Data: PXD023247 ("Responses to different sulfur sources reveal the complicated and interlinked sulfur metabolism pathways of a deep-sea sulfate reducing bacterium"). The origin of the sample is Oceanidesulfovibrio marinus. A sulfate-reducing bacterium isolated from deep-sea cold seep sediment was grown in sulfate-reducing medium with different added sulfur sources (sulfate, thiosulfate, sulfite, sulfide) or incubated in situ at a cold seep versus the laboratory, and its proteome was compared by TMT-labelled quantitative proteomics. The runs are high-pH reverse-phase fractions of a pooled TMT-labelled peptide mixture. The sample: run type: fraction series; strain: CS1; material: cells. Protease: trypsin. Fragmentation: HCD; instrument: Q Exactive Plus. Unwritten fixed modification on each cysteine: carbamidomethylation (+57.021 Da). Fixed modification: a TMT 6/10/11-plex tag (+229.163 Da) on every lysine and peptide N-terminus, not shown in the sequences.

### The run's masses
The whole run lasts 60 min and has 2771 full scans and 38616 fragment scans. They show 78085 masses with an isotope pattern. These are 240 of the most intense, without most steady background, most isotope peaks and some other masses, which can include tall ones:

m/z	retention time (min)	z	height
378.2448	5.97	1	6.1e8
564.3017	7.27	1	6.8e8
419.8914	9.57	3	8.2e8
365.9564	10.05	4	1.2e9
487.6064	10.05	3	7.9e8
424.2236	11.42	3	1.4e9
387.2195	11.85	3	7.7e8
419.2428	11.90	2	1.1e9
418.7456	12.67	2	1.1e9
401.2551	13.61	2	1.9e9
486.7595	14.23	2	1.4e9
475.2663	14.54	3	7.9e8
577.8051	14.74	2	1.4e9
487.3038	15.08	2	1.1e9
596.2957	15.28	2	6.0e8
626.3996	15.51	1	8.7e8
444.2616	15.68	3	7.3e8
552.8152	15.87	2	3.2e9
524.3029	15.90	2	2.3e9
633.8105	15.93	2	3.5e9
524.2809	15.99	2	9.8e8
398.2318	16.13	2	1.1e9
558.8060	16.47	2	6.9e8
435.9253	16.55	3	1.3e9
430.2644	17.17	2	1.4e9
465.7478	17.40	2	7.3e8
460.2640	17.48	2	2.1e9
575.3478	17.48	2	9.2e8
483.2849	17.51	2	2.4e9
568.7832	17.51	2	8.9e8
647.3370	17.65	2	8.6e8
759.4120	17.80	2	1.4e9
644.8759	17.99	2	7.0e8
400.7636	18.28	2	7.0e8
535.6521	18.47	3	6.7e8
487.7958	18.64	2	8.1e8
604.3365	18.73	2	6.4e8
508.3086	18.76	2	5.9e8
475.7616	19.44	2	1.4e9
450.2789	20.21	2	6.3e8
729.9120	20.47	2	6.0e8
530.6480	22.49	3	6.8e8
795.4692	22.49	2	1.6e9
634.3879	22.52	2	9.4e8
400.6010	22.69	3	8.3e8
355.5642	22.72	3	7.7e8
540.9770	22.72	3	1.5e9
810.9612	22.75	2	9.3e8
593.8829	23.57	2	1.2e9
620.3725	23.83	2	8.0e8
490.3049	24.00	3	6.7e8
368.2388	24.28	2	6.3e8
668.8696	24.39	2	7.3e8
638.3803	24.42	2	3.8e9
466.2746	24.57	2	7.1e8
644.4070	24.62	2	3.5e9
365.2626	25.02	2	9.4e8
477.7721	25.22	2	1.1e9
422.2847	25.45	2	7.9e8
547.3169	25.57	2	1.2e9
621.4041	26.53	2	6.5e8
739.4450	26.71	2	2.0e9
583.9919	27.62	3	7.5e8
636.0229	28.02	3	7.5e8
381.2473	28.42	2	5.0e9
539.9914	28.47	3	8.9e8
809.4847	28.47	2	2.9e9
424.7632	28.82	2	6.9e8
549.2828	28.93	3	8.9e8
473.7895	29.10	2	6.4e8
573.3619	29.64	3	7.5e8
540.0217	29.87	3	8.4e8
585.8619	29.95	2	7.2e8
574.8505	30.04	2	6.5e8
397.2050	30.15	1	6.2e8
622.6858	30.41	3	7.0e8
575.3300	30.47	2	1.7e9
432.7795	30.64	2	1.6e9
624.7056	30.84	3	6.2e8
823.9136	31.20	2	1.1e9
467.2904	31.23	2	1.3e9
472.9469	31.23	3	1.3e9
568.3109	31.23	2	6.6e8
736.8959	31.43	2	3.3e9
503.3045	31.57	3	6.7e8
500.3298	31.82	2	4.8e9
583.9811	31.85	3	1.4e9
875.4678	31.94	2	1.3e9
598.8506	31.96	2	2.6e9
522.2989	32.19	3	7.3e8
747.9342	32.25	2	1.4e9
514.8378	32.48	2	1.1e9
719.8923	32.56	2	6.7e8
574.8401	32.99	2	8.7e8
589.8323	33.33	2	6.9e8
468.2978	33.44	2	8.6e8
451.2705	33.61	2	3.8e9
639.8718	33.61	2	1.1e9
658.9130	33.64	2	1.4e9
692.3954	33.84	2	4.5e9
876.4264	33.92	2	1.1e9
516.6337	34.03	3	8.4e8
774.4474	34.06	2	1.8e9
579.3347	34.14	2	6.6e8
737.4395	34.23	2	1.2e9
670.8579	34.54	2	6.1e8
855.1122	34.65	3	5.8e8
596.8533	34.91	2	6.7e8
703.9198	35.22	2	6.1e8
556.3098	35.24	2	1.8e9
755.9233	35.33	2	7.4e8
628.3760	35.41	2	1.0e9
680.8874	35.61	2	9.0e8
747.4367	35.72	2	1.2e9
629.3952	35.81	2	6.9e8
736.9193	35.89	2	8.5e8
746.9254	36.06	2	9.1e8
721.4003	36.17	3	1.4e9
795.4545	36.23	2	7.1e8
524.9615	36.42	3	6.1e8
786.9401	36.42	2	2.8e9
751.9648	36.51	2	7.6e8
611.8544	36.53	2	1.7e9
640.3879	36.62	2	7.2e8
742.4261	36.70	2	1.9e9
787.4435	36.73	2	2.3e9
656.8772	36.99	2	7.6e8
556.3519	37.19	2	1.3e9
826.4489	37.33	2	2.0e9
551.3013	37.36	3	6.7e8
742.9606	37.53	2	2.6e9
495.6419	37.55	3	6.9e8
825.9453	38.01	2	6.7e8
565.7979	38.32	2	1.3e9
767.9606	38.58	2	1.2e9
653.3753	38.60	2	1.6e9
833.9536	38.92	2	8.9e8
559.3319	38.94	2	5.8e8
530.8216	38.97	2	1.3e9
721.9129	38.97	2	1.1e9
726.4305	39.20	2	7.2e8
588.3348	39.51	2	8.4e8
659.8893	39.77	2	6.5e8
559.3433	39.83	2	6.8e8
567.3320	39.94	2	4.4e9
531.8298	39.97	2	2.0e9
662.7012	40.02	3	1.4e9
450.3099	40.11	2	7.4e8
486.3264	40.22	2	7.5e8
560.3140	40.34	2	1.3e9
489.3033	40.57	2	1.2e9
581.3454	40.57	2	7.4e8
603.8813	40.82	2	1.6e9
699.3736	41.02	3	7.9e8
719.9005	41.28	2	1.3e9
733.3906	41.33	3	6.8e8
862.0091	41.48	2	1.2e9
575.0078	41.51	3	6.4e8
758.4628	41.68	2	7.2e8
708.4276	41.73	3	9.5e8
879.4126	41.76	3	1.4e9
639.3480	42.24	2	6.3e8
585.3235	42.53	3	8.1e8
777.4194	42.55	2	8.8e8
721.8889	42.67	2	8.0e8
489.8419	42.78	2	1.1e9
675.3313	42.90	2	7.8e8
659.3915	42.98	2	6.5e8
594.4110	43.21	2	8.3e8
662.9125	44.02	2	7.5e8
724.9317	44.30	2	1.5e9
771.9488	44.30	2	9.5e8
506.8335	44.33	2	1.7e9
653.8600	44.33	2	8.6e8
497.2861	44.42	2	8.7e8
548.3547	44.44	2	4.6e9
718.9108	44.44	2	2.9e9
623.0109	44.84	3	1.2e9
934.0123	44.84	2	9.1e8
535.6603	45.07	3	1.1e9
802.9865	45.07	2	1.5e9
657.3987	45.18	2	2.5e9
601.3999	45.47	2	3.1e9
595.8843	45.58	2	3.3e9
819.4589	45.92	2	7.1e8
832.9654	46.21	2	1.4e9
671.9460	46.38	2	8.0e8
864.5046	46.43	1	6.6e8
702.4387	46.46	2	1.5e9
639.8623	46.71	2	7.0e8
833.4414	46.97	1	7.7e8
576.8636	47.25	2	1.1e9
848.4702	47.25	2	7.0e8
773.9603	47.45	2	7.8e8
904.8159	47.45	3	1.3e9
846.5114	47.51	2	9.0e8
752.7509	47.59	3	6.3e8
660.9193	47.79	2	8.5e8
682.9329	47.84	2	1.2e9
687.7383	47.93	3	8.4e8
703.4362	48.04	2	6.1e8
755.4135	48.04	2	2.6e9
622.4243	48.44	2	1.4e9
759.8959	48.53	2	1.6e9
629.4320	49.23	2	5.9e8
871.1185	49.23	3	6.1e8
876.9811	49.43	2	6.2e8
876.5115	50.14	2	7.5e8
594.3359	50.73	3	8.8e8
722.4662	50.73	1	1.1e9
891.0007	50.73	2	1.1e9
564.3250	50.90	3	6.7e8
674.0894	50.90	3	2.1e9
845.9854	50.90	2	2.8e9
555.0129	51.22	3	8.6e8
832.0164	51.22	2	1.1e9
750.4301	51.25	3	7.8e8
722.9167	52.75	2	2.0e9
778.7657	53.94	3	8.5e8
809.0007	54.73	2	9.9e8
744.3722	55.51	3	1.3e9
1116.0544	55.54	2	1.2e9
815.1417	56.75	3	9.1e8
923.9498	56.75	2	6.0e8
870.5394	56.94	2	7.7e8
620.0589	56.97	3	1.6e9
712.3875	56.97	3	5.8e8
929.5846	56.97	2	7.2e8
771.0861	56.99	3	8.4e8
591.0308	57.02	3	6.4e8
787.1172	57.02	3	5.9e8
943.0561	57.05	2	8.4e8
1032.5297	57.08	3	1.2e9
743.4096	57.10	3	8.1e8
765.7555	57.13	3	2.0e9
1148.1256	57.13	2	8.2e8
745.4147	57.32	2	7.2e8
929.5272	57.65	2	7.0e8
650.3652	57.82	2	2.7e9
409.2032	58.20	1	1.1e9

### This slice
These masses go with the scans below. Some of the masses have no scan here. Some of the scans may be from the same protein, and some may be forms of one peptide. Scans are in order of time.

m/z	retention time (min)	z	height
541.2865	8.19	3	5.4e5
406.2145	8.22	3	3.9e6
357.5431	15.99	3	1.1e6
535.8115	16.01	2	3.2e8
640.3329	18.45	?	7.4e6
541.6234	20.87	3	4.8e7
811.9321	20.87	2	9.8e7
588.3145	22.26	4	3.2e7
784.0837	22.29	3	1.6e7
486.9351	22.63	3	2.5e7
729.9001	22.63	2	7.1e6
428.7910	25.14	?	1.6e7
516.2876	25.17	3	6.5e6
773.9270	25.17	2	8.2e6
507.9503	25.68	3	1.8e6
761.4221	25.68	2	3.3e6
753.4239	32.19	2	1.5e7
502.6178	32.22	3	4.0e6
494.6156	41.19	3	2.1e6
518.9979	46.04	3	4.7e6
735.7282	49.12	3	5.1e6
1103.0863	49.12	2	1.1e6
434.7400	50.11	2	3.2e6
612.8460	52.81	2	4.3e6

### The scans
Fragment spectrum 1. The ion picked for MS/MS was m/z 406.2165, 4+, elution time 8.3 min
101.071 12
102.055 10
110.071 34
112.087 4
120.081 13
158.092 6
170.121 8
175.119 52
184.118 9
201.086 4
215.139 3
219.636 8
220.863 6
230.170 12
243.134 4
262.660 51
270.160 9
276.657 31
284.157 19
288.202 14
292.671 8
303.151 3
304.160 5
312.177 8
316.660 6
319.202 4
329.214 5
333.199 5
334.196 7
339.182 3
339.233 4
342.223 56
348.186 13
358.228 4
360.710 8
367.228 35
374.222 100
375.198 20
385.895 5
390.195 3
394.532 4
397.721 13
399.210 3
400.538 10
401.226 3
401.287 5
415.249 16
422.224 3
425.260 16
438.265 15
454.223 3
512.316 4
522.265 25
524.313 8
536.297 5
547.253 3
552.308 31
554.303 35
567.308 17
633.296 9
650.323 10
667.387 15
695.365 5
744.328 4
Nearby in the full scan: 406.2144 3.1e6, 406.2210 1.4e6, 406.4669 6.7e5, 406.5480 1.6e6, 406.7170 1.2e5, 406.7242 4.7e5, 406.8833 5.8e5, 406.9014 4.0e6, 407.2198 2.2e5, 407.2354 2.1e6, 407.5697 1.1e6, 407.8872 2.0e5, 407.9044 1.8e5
Peak labels:
mz,ion
101.071,Imm-Q
110.071,Imm-H
112.087,Imm-R-17
158.092,y1-17
175.119,y1
230.170,tag ion
288.202,y2
303.151,b5^3
358.228,b1
390.195,b4^2
401.287,y3
454.223,b5^2
512.316,y4-17
547.253,b7^2
Best hit: QM[+15.9949]HHQADQILR - 0.99
Source protein: HDOD domain-containing protein (DQK91_14645, A0A6P1ZI06)
Likely co-fragmented peptide: HAEQFAER/3 at m/z 406.21, with y2 304.160, y3 375.198, b2 438.265, y4 522.265, b3 567.308, y5 650.323, b4 695.365

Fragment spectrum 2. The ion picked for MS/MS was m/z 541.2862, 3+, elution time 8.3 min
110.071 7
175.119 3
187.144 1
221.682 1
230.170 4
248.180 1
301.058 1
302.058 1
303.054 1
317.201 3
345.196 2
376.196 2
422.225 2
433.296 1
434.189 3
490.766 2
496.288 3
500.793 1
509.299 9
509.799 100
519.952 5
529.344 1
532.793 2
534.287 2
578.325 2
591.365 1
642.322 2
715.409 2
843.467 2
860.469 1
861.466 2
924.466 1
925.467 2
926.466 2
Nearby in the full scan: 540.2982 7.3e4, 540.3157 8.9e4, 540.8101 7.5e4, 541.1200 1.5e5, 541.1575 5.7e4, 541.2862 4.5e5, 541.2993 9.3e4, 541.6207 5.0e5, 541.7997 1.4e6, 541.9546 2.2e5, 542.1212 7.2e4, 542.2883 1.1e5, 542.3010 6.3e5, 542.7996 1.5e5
Peak labels:
mz,ion
110.071,Imm-H
175.119,y1
230.170,tag ion
490.766,y8^2
519.952,p-64^3
529.344,y4
578.325,b3-64
642.322,b3
715.409,y6
843.467,y7
Best hit: QM[+15.9949]HHQADQILR - 0.90
Source protein: HDOD domain-containing protein (DQK91_14645, A0A6P1ZI06)

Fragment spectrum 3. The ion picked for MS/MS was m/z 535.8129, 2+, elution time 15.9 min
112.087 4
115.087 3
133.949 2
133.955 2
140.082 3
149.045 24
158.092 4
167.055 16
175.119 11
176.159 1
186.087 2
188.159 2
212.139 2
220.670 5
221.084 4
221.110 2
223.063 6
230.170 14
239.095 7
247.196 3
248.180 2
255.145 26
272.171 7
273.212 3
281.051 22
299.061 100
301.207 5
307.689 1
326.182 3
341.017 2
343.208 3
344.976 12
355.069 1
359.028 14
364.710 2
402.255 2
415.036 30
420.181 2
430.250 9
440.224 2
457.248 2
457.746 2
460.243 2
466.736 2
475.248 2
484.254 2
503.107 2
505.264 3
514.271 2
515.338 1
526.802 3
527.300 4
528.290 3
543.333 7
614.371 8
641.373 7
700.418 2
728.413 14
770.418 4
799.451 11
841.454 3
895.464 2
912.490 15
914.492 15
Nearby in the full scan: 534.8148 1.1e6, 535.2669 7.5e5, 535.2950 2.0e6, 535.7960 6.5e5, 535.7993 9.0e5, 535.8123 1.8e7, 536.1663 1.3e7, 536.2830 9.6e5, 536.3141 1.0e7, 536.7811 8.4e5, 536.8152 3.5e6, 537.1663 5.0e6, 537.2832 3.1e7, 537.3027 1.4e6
Peak labels:
mz,ion
112.087,Imm-R-17
158.092,y1-17
175.119,y1
230.170,tag ion
255.145,y2-17
272.171,y2
273.212,a1
301.207,b1
326.182,y3-17
343.208,y3
402.255,a2
430.250,b2
440.224,y4-17
457.248,y4
515.338,a3
526.802,p-18^2
527.300,p-17^2
528.290,y5
543.333,b3
614.371,b4
641.373,y6
700.418,a5
728.413,b5
770.418,y7
799.451,b6
Best hit: AELANAPR - 0.99
Source protein: Threonine synthase (thrC, A0A6P1ZHD2)

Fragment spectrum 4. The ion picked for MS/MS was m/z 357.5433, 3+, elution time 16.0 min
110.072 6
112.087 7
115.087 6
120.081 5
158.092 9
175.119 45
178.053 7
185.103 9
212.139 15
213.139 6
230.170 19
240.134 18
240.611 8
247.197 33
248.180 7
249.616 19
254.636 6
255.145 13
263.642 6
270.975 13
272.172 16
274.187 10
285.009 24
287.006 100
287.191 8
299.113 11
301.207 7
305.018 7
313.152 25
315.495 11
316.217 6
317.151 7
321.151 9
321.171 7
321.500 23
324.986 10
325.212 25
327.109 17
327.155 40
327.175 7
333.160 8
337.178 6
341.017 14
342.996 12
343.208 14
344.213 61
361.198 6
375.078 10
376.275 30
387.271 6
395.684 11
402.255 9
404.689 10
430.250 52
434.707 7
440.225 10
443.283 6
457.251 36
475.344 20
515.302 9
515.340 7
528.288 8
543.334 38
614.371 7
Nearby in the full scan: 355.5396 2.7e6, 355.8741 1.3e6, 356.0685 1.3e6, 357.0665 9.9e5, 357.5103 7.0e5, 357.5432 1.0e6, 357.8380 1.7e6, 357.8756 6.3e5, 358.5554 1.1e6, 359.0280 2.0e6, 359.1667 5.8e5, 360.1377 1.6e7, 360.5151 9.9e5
Same neutral mass as scan 3, in a different charge state and at about the same time. The peaks in common include scan 3's b2, b3, b4, y1, y2, y3, y4 and y5.
Peak labels:
mz,ion
112.087,Imm-R-17
158.092,y1-17
175.119,y1
230.170,tag ion
255.145,y2-17
272.172,y2
301.207,b1
343.208,y3
402.255,a2
430.250,b2
440.225,y4-17
457.251,y4
515.340,a3
528.288,y5
543.334,b3
614.371,b4
Best hit: AELANAPR - 0.99
Source protein: Threonine synthase (thrC, A0A6P1ZHD2)

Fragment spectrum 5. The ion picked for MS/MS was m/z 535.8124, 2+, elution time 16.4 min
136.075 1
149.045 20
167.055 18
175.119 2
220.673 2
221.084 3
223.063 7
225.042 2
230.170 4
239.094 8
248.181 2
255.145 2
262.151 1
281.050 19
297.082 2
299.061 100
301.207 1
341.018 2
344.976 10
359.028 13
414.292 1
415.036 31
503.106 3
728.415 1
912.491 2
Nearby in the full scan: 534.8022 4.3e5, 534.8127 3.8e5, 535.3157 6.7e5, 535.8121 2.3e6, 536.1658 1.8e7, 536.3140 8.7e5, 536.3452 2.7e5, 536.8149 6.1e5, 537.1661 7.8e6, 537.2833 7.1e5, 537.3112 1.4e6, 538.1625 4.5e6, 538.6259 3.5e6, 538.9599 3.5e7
The same precursor as scan 3. The peaks in common include scan 3's b1, b5 and y1.
Peak labels:
mz,ion
175.119,y1
230.170,tag ion
255.145,y2-17
301.207,b1
728.415,b5
Best hit: AELANAPR - 0.90
Source protein: Threonine synthase (thrC, A0A6P1ZHD2)

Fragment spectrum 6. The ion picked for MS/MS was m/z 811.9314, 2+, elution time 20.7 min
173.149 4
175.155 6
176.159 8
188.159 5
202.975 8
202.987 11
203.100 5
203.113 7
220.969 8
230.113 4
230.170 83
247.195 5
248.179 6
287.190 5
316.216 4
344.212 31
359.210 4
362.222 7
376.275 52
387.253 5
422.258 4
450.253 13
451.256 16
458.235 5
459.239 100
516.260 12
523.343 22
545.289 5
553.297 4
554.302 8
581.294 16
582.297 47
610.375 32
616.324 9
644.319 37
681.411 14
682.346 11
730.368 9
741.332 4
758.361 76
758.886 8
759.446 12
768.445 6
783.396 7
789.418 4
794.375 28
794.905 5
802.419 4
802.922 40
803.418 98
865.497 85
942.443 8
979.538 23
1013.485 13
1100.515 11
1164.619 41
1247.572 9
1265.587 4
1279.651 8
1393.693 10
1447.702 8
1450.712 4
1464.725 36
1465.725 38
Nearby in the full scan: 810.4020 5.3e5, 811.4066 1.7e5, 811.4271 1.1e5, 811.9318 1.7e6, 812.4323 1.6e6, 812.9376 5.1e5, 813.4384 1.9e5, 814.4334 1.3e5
Peak labels:
mz,ion
230.170,tag ion
316.216,a1
344.212,b1
376.275,y1
459.239,b2
516.260,b3
523.343,y2
554.302,y8^2
610.375,y3
616.324,a4
644.319,b4
681.411,y4
730.368,a5
741.332,b5-17
758.361,b5
768.445,y5
802.922,p-18^2
803.418,p-17^2
865.497,y6
942.443,b7
979.538,y7
1013.485,b8
1100.515,b9
1164.619,y9
1247.572,b10
1279.651,y10
Best hit: NDGQNPSASFK - 0.99
Source protein: Threonine synthase (thrC, A0A6P1ZHD2)

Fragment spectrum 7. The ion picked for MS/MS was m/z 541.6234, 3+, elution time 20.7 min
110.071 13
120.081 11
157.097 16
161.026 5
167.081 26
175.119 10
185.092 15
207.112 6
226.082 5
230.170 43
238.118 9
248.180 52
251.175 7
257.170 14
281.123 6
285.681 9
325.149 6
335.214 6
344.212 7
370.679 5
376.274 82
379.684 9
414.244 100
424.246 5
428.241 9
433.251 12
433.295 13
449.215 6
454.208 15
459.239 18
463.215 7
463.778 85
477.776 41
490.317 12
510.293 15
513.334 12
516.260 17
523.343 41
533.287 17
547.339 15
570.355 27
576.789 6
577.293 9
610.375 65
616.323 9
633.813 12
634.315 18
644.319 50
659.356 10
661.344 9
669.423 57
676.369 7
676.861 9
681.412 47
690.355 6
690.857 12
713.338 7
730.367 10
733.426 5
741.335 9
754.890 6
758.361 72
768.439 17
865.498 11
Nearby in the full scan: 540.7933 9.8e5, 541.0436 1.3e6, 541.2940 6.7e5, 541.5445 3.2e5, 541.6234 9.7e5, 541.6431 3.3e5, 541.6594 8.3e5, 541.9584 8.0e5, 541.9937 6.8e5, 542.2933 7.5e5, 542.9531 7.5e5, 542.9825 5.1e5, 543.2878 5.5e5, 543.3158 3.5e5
Same neutral mass as scan 6, in a different charge state and at about the same time. Recurring here: that scan's b4, b5, y1, y2, y3, y4, y5 and y6.
Peak labels:
mz,ion
120.081,Imm-F
230.170,tag ion
344.212,b1
376.274,y1
424.246,y6-18^2
433.251,y6^2
459.239,b2
516.260,b3
523.343,y2
610.375,y3
616.323,a4
644.319,b4
681.412,y4
730.367,a5
741.335,b5-17
758.361,b5
768.439,y5
865.498,y6
Best hit: NDGQNPSASFK - 0.99
Source protein: Threonine synthase (thrC, A0A6P1ZHD2)

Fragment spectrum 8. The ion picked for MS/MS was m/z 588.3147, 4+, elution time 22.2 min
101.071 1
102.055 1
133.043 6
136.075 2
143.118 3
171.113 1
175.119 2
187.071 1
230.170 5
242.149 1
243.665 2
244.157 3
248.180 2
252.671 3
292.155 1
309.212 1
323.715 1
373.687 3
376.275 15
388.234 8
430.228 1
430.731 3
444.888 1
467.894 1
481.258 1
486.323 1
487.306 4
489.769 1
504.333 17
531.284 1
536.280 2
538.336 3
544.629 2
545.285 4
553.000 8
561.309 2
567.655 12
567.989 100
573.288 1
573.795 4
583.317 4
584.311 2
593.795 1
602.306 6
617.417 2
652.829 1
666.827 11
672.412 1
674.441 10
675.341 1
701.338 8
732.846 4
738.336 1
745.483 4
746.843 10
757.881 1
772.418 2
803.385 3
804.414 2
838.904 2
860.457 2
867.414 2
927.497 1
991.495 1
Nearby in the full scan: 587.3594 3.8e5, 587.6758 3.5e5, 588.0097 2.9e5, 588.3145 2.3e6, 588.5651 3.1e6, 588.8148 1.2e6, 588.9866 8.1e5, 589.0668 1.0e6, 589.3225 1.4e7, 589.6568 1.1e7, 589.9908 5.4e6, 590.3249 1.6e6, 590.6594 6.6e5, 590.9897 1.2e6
Peak labels:
mz,ion
101.071,Imm-Q
102.055,Imm-E
133.043,Imm-C(cam)
230.170,tag ion
242.149,int(LAG)
244.157,y2-17^2
252.671,y2^2
309.212,y3^2
376.275,y1
430.731,b6^2
444.888,b11^3
481.258,b7^2
486.323,y2-18
487.306,y2-17
504.333,y2
536.280,b8-18^2
545.285,b8^2
561.309,b3
573.795,b9^2
593.795,b10-17^2
602.306,b10^2
617.417,y3
666.827,b11^2
674.441,y4
738.336,b12-17^2
745.483,y5
746.843,b12^2
803.385,b13^2
838.904,b14^2
860.457,b6
867.414,b15^2
Best hit: HGHIADTQGGECLAGLQK - 0.99
Source protein: Threonine synthase (thrC, A0A6P1ZHD2)

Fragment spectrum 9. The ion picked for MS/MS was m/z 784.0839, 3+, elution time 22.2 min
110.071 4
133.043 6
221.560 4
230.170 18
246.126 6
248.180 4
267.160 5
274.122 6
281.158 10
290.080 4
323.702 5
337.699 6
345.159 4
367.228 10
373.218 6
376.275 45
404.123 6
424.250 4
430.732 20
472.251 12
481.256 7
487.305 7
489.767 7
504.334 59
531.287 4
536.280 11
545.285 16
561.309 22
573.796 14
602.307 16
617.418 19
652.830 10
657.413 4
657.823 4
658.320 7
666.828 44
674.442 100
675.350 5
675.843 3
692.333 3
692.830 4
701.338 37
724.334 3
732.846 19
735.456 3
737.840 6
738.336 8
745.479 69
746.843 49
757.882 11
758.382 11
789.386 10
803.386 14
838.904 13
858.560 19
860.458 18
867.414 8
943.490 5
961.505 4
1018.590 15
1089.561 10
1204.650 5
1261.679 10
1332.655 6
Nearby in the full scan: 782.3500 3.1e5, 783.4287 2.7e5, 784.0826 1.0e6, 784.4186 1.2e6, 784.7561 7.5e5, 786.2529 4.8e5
The same neutral mass as scan 8, at another charge and at about the same time. The peaks in common include that scan's b13^2, b14^2, b15^2, y1, y2, y3, y4 and y5.
Peak labels:
mz,ion
110.071,Imm-H
133.043,Imm-C(cam)
230.170,tag ion
246.126,int(CL-28)
274.122,int(CL)
281.158,b3^2
290.080,int(EC)
337.699,b4^2
345.159,int(CLA)
367.228,b1
373.218,b5^2
376.275,y1
404.123,int(GGEC)
424.250,b2
430.732,b6^2
472.251,b7-18^2
481.256,b7^2
487.305,y2-17
504.334,y2
536.280,b8-18^2
545.285,b8^2
561.309,b3
573.796,b9^2
602.307,b10^2
617.418,y3
657.413,y4-17
657.823,b11-18^2
658.320,b11-17^2
666.828,b11^2
674.442,y4
737.840,b12-18^2
738.336,b12-17^2
745.479,y5
746.843,b12^2
803.386,b13^2
838.904,b14^2
858.560,y6
860.458,b6
867.414,b15^2
943.490,b7-18
961.505,b7
1018.590,y7
1089.561,b8
1204.650,y9
1261.679,y10
1332.655,b11
Best hit: HGHIADTQGGECLAGLQK - 0.99
Source protein: Threonine synthase (thrC, A0A6P1ZHD2)

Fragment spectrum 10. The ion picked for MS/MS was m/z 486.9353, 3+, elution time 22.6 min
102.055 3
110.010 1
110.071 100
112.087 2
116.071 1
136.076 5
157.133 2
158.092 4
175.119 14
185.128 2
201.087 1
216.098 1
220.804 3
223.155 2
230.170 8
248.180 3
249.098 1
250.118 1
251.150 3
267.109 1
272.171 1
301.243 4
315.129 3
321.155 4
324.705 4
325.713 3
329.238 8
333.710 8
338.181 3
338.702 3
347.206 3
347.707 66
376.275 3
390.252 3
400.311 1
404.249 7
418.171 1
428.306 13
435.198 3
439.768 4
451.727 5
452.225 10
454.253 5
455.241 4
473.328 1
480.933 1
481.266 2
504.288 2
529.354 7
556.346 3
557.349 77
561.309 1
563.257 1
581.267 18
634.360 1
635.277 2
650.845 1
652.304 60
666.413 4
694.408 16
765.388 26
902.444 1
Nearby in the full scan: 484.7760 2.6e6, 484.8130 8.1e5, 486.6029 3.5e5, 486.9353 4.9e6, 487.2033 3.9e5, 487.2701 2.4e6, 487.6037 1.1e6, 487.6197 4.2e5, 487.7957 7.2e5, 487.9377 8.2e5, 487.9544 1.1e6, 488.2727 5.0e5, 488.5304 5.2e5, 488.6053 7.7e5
Peak labels:
mz,ion
102.055,Imm-E
110.071,Imm-H
112.087,Imm-R-17
136.076,Imm-Y
157.133,int(LA-28)
158.092,y1-17
175.119,y1
185.128,int(LA)
201.087,int(AE)
223.155,int(HL-28)
230.170,tag ion
249.098,int(EH-18)
251.150,int(HL)
267.109,int(EH)
301.243,a1
315.129,int(AEN)
321.155,y2-17
329.238,b1
338.181,y2
338.702,b4-18^2
347.707,b4^2
400.311,a2
404.249,b5^2
428.306,b2
435.198,y3-17
439.768,b6^2
451.727,y7^2
452.225,y3
480.933,p-18^3
481.266,p-18^3 M+1
504.288,b7^2
529.354,a3
557.349,b3
561.309,b8^2
563.257,y4-18
581.267,y4
635.277,y5-17
652.304,y5
666.413,a4
694.408,b4
765.388,y6
902.444,y7
Best hit: VVEHLAENYR - 0.99
Source protein: Threonine synthase (thrC, A0A6P1ZHD2)

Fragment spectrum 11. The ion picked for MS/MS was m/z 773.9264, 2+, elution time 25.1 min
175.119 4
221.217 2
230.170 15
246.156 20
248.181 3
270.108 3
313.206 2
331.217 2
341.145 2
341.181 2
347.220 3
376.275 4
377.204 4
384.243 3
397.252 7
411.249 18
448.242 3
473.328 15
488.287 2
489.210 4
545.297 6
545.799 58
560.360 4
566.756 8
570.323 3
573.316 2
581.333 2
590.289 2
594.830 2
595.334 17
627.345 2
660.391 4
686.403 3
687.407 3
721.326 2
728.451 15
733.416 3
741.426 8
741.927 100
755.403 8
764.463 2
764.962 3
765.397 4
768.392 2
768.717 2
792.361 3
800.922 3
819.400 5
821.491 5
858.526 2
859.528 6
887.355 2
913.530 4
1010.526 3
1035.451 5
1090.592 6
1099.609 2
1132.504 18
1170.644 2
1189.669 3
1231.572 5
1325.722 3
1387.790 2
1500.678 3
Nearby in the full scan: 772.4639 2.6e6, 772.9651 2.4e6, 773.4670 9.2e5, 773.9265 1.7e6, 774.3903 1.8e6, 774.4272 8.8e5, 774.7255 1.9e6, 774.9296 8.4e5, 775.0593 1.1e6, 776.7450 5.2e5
Peak labels:
mz,ion
230.170,tag ion
376.275,y1
377.204,b1
384.243,b2-64
448.242,b2
473.328,y2
560.360,y3
570.323,b3-64
627.345,b4-64
728.451,y5
741.927,p-64^2
755.403,b5-64
819.400,b5
913.530,y7
1010.526,b8-64
1099.609,y8
1170.644,y9
Best hit: M[+15.9949]AWGQPASPK - 0.90
Source protein: NADH-quinone oxidoreductase subunit M (DQK91_03435, A0A6P1ZKV0)

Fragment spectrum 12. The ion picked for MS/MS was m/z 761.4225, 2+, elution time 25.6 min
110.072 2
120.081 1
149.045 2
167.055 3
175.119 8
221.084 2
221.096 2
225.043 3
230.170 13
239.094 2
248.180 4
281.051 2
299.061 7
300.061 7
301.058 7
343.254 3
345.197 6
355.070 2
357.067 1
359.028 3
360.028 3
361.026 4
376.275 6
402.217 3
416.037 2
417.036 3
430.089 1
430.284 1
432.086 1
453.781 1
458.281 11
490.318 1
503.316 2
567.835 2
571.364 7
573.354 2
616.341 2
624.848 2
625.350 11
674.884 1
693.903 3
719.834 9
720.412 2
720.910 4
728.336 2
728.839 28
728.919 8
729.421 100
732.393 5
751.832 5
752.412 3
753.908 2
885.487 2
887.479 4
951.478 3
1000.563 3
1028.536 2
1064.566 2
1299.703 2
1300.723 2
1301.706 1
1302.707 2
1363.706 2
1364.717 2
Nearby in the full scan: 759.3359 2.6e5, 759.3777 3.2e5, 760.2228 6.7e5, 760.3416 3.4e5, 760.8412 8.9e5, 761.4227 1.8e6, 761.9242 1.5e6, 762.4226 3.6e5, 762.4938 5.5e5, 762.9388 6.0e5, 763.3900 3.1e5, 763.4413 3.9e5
Peak labels:
mz,ion
230.170,tag ion
345.197,b1
376.275,y1
430.284,a2
458.281,b2
490.318,y2
571.364,b3
573.354,y3-64
729.421,p-64^2
752.412,p-18^2
885.487,b6
887.479,y6-64
951.478,y6
1000.563,y7-64
1064.566,y7
Best hit: DLIGQEM[+15.9949]NK - 0.90
Source protein: Uncharacterized protein (E8L03_14675, A0ABX6NHJ4)

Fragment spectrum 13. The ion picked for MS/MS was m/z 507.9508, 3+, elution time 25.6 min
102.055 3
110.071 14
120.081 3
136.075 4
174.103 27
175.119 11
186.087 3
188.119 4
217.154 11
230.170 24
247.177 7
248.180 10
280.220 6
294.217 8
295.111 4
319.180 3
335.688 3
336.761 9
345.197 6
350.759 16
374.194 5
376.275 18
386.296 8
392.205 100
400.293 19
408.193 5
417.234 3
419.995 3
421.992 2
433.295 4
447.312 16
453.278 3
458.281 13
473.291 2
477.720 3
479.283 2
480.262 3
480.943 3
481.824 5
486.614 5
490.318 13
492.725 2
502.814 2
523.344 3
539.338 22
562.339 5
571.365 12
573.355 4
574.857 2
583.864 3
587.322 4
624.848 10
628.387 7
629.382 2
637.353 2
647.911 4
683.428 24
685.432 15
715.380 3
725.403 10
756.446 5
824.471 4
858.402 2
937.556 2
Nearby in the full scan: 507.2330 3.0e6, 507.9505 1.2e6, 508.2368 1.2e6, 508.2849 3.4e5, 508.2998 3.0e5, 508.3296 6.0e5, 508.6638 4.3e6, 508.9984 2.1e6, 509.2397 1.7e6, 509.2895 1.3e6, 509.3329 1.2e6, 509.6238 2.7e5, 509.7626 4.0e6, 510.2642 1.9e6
The same neutral mass as scan 12, in a different charge state and at about the same time. Recurring here: that scan's b1, b2, b3, y1 and y2.
Peak labels:
mz,ion
102.055,Imm-E
230.170,tag ion
319.180,y3^2
345.197,b1
376.275,y1
458.281,b2
473.291,y2-17
486.614,p-64^3
490.318,y2
571.365,b3
573.355,y3-64
628.387,b4
637.353,y3
756.446,b5
Best hit: DLIGQEM[+15.9949]NK - 0.90
Source protein: Uncharacterized protein (E8L03_14675, A0ABX6NHJ4)
Likely co-fragmented peptide: KIVYDAK/3 at m/z 508.66, with y2 447.312, y3 562.339, y4 725.403, y5 824.471, y6 937.556

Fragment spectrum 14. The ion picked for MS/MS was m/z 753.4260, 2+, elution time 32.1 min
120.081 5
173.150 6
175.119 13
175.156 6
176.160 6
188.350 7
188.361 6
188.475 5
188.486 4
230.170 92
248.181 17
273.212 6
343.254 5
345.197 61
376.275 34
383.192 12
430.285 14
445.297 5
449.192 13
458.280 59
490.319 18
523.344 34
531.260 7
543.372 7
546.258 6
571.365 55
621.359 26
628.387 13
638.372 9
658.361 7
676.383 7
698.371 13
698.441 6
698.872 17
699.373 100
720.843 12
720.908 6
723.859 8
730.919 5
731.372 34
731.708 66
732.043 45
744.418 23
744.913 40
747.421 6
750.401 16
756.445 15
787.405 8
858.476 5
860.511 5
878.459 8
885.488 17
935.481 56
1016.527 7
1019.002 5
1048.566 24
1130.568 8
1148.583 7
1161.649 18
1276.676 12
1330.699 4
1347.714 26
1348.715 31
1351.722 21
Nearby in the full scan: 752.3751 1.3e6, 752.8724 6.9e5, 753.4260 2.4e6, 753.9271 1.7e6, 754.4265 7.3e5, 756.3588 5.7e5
Relative to scan 12, this peptide measures about 15.99 Da lighter. Shared peaks include that scan's b1, b2, b3, b6, y1 and y2. Shifted by that mass: that scan's y6 to 935.481, y7 to 1048.566.
Peak labels:
mz,ion
230.170,tag ion
345.197,b1
376.275,y1
430.285,a2
458.280,b2
490.319,y2
543.372,a3
571.365,b3
621.359,y3
628.387,b4
744.418,p-18^2
744.913,p-17^2
750.401,y4
756.445,b5
878.459,y5
885.488,b6
935.481,y6
1016.527,b7
1048.566,y7
1130.568,b8
1161.649,y8
Best hit: DLIGQEMNK - 0.99
Source protein: Uncharacterized protein (E8L03_14675, A0ABX6NHJ4)

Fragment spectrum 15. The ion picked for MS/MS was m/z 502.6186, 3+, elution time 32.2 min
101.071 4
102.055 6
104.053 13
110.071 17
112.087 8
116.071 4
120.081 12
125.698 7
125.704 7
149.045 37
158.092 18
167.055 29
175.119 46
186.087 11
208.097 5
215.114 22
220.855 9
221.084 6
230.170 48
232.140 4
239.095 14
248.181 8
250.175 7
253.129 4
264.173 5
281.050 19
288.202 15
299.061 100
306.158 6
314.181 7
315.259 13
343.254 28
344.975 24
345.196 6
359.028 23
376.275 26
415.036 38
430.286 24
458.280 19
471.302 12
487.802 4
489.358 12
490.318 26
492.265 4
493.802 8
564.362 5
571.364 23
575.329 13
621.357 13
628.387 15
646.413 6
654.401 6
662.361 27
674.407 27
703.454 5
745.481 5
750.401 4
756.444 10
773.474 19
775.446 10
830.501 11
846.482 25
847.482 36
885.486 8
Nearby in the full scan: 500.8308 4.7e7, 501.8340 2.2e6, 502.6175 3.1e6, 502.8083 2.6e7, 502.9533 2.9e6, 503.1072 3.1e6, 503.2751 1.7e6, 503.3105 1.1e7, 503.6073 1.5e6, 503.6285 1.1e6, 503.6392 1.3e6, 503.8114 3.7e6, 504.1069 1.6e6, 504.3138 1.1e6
Same neutral mass as scan 14, in a different charge state and at about the same time. Shared peaks include that scan's b3, b4, b5, b6, y1, y2, y3 and y4.
Peak labels:
mz,ion
101.071,Imm-Q
102.055,Imm-E
104.053,Imm-M
230.170,tag ion
345.196,b1
376.275,y1
430.286,a2
458.280,b2
490.318,y2
571.364,b3
621.357,y3
628.387,b4
750.401,y4
756.444,b5
885.486,b6
Best hit: DLIGQEMNK - 0.99
Source protein: Uncharacterized protein (E8L03_14675, A0ABX6NHJ4)

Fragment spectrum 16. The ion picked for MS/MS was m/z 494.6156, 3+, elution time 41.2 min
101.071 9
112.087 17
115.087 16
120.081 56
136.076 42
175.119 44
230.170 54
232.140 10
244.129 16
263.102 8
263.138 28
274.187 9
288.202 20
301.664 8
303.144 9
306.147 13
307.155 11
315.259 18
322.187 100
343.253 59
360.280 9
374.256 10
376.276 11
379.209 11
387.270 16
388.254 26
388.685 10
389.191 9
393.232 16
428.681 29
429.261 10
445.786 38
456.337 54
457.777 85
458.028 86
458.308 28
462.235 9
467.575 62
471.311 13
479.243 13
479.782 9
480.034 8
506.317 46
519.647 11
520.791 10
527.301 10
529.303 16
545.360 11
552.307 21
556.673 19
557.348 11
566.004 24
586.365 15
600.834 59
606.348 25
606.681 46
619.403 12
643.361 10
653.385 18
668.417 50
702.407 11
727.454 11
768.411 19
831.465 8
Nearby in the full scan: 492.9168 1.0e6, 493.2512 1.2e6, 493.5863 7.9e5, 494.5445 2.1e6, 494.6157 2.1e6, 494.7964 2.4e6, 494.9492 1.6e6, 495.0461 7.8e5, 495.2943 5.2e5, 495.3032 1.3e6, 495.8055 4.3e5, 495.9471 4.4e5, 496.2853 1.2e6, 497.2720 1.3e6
Peak labels:
mz,ion
101.071,Imm-Q
112.087,Imm-R-17
120.081,Imm-F
136.076,Imm-Y
175.119,y1
230.170,tag ion
274.187,y2
387.270,y3
393.232,b1
458.308,y4
506.317,b2
586.365,y5
653.385,b3
768.411,b4
Best hit: YLFDQQAIVR - 0.99
Source protein: Uncharacterized protein (E8L03_14675, A0ABX6NHJ4)

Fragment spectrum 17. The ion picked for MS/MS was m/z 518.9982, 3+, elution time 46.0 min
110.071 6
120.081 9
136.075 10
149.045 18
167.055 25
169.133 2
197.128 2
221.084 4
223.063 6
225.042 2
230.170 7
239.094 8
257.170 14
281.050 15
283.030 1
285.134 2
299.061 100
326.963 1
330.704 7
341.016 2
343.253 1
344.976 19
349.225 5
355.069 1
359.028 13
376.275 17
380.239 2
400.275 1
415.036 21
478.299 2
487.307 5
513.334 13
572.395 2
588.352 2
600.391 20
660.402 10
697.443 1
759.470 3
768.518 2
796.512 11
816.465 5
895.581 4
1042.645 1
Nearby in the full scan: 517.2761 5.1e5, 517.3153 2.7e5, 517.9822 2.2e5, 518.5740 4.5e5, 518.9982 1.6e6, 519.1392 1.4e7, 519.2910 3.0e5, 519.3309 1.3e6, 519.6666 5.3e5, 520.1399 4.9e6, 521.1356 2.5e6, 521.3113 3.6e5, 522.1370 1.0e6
Peak labels:
mz,ion
110.071,Imm-H
120.081,Imm-F
230.170,tag ion
257.170,y2^2
330.704,y3^2
343.253,b1
376.275,y1
380.239,y4^2
400.275,b2
478.299,y6^2
487.307,b3
513.334,y2
572.395,a4
600.391,b4
660.402,y3
697.443,b5
759.470,y4
768.518,a6
796.512,b6
895.581,b7
1042.645,b8
Best hit: LGSLPVVFHK - 0.99
Source protein: HDOD domain-containing protein (DQK91_14645, A0A6P1ZI06)

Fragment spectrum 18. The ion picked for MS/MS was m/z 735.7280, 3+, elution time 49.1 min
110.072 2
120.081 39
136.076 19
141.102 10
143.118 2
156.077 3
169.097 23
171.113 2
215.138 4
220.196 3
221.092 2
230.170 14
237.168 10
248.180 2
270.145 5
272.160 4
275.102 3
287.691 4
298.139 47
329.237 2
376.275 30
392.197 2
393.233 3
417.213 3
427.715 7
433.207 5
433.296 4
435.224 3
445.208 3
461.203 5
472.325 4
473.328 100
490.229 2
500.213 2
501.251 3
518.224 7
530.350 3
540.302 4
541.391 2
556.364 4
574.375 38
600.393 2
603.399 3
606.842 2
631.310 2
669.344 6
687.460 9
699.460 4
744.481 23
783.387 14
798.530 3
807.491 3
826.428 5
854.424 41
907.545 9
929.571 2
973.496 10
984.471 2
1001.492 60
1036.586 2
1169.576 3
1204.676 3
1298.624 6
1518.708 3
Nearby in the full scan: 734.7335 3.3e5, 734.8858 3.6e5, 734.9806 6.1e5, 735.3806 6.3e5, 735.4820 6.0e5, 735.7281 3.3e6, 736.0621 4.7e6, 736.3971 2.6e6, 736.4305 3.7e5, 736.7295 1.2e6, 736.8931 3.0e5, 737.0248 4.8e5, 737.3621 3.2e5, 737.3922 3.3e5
Peak labels:
mz,ion
120.081,Imm-F
136.076,Imm-Y
141.102,int(PA-28)
143.118,int(GI-28)
169.097,int(PA)
171.113,int(GI)
215.138,int(IT)
221.092,int(YG)
230.170,tag ion
237.168,y2^2
272.160,int(GIT)
287.691,y3^2
298.139,int(PAE)
376.275,y1
393.233,b1
435.224,int(YGIT)
445.208,int(FPAE)
461.203,int(PAEY)
473.328,y2
518.224,int(PAEYG)
540.302,b2
556.364,y3-18
574.375,y3
631.310,int(PAEYGI)
669.344,b3
687.460,y4
744.481,y5
783.387,b4
826.428,a5
854.424,b5
907.545,y6
973.496,a6
984.471,b6-17
1001.492,b6
1036.586,y7
1169.576,b8
1204.676,y9
1298.624,b9
1518.708,b11
Best hit: YFENAFPAEYGITPK - 0.99
Source protein: Threonine synthase (thrC, A0A6P1ZHD2)

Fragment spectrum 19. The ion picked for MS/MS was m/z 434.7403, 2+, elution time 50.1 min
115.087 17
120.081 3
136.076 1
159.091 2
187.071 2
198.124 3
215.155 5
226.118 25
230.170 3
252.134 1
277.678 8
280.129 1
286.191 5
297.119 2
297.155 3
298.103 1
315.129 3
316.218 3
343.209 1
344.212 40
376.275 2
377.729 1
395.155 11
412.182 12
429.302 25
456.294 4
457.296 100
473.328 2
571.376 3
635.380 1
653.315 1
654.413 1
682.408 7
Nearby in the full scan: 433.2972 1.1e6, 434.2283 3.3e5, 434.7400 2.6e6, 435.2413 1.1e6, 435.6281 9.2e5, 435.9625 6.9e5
Peak labels: -
Best hit: not identified

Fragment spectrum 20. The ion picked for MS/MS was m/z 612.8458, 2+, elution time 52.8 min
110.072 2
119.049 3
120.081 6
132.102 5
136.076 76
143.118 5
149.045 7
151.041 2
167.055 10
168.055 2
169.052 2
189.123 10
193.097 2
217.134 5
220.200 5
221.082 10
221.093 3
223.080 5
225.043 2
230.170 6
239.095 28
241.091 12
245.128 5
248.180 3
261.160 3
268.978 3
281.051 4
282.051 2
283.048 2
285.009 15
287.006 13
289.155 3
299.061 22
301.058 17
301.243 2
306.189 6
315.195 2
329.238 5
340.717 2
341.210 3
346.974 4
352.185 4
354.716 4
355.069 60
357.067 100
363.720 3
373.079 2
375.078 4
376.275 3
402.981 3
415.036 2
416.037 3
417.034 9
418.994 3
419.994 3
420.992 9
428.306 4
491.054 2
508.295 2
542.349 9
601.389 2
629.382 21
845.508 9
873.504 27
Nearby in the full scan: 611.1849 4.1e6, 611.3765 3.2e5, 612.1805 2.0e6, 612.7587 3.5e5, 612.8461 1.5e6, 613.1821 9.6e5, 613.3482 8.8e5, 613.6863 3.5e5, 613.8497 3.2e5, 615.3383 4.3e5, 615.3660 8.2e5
Peak labels:
mz,ion
120.081,Imm-F
132.102,y1
136.076,Imm-Y
189.123,y2
230.170,tag ion
301.243,a1
329.238,b1
352.185,y3
428.306,b2
542.349,b3
601.389,a4
629.382,b4
845.508,a6
873.504,b6
Best hit: VVNSPFYGL - 0.99
Source protein: HDOD domain-containing protein (DQK91_14645, A0A6P1ZI06)

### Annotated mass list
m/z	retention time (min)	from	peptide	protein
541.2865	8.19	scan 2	QM[+15.9949]HHQADQILR	HDOD domain-containing protein (A0A6P1ZI06)
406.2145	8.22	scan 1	QM[+15.9949]HHQADQILR	HDOD domain-containing protein (A0A6P1ZI06)
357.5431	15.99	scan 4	AELANAPR	thrC
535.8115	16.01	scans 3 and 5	AELANAPR	thrC
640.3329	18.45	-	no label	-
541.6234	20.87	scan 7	NDGQNPSASFK	thrC
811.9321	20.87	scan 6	NDGQNPSASFK	thrC
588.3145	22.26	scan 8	HGHIADTQGGECLAGLQK	thrC
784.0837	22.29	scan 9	HGHIADTQGGECLAGLQK	thrC
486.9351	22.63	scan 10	VVEHLAENYR	thrC
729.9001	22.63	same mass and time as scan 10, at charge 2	VVEHLAENYR	thrC
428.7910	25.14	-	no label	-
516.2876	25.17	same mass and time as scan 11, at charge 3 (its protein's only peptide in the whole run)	M[+15.9949]AWGQPASPK	NADH-quinone oxidoreductase subunit M (A0A6P1ZKV0) (rests on one peptide)
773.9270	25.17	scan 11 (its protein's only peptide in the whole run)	M[+15.9949]AWGQPASPK	NADH-quinone oxidoreductase subunit M (A0A6P1ZKV0) (rests on one peptide)
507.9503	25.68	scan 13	DLIGQEM[+15.9949]NK	Uncharacterized protein (A0ABX6NHJ4)
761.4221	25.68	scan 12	DLIGQEM[+15.9949]NK	Uncharacterized protein (A0ABX6NHJ4)
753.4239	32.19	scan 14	DLIGQEMNK	Uncharacterized protein (A0ABX6NHJ4)
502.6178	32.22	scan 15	DLIGQEMNK	Uncharacterized protein (A0ABX6NHJ4)
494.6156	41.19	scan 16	YLFDQQAIVR	Uncharacterized protein (A0ABX6NHJ4)
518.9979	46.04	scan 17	LGSLPVVFHK	HDOD domain-containing protein (A0A6P1ZI06)
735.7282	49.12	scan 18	YFENAFPAEYGITPK	thrC
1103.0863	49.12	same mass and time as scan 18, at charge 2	YFENAFPAEYGITPK	thrC
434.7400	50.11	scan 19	no label	-
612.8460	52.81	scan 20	VVNSPFYGL	HDOD domain-containing protein (A0A6P1ZI06)

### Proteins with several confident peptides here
- Scans 1, 2, 17 and 20: 3 peptides of HDOD domain-containing protein (DQK91_14645, A0A6P1ZI06). These scans cover residues 191-200, 232-240 and 442-452 of its 458 residues.
- Scans 3, 4, 5, 6, 7, 8, 9, 10 and 18: 5 peptides of Threonine synthase (thrC, A0A6P1ZHD2). These scans cover residues 109-119, 206-215, 367-384 and 415-437 of its 471 residues.
- Scans 12, 13, 14, 15 and 16: 2 peptides of Uncharacterized protein (E8L03_14675, A0ABX6NHJ4). These scans cover residues 48-56 and 174-183 of its 261 residues.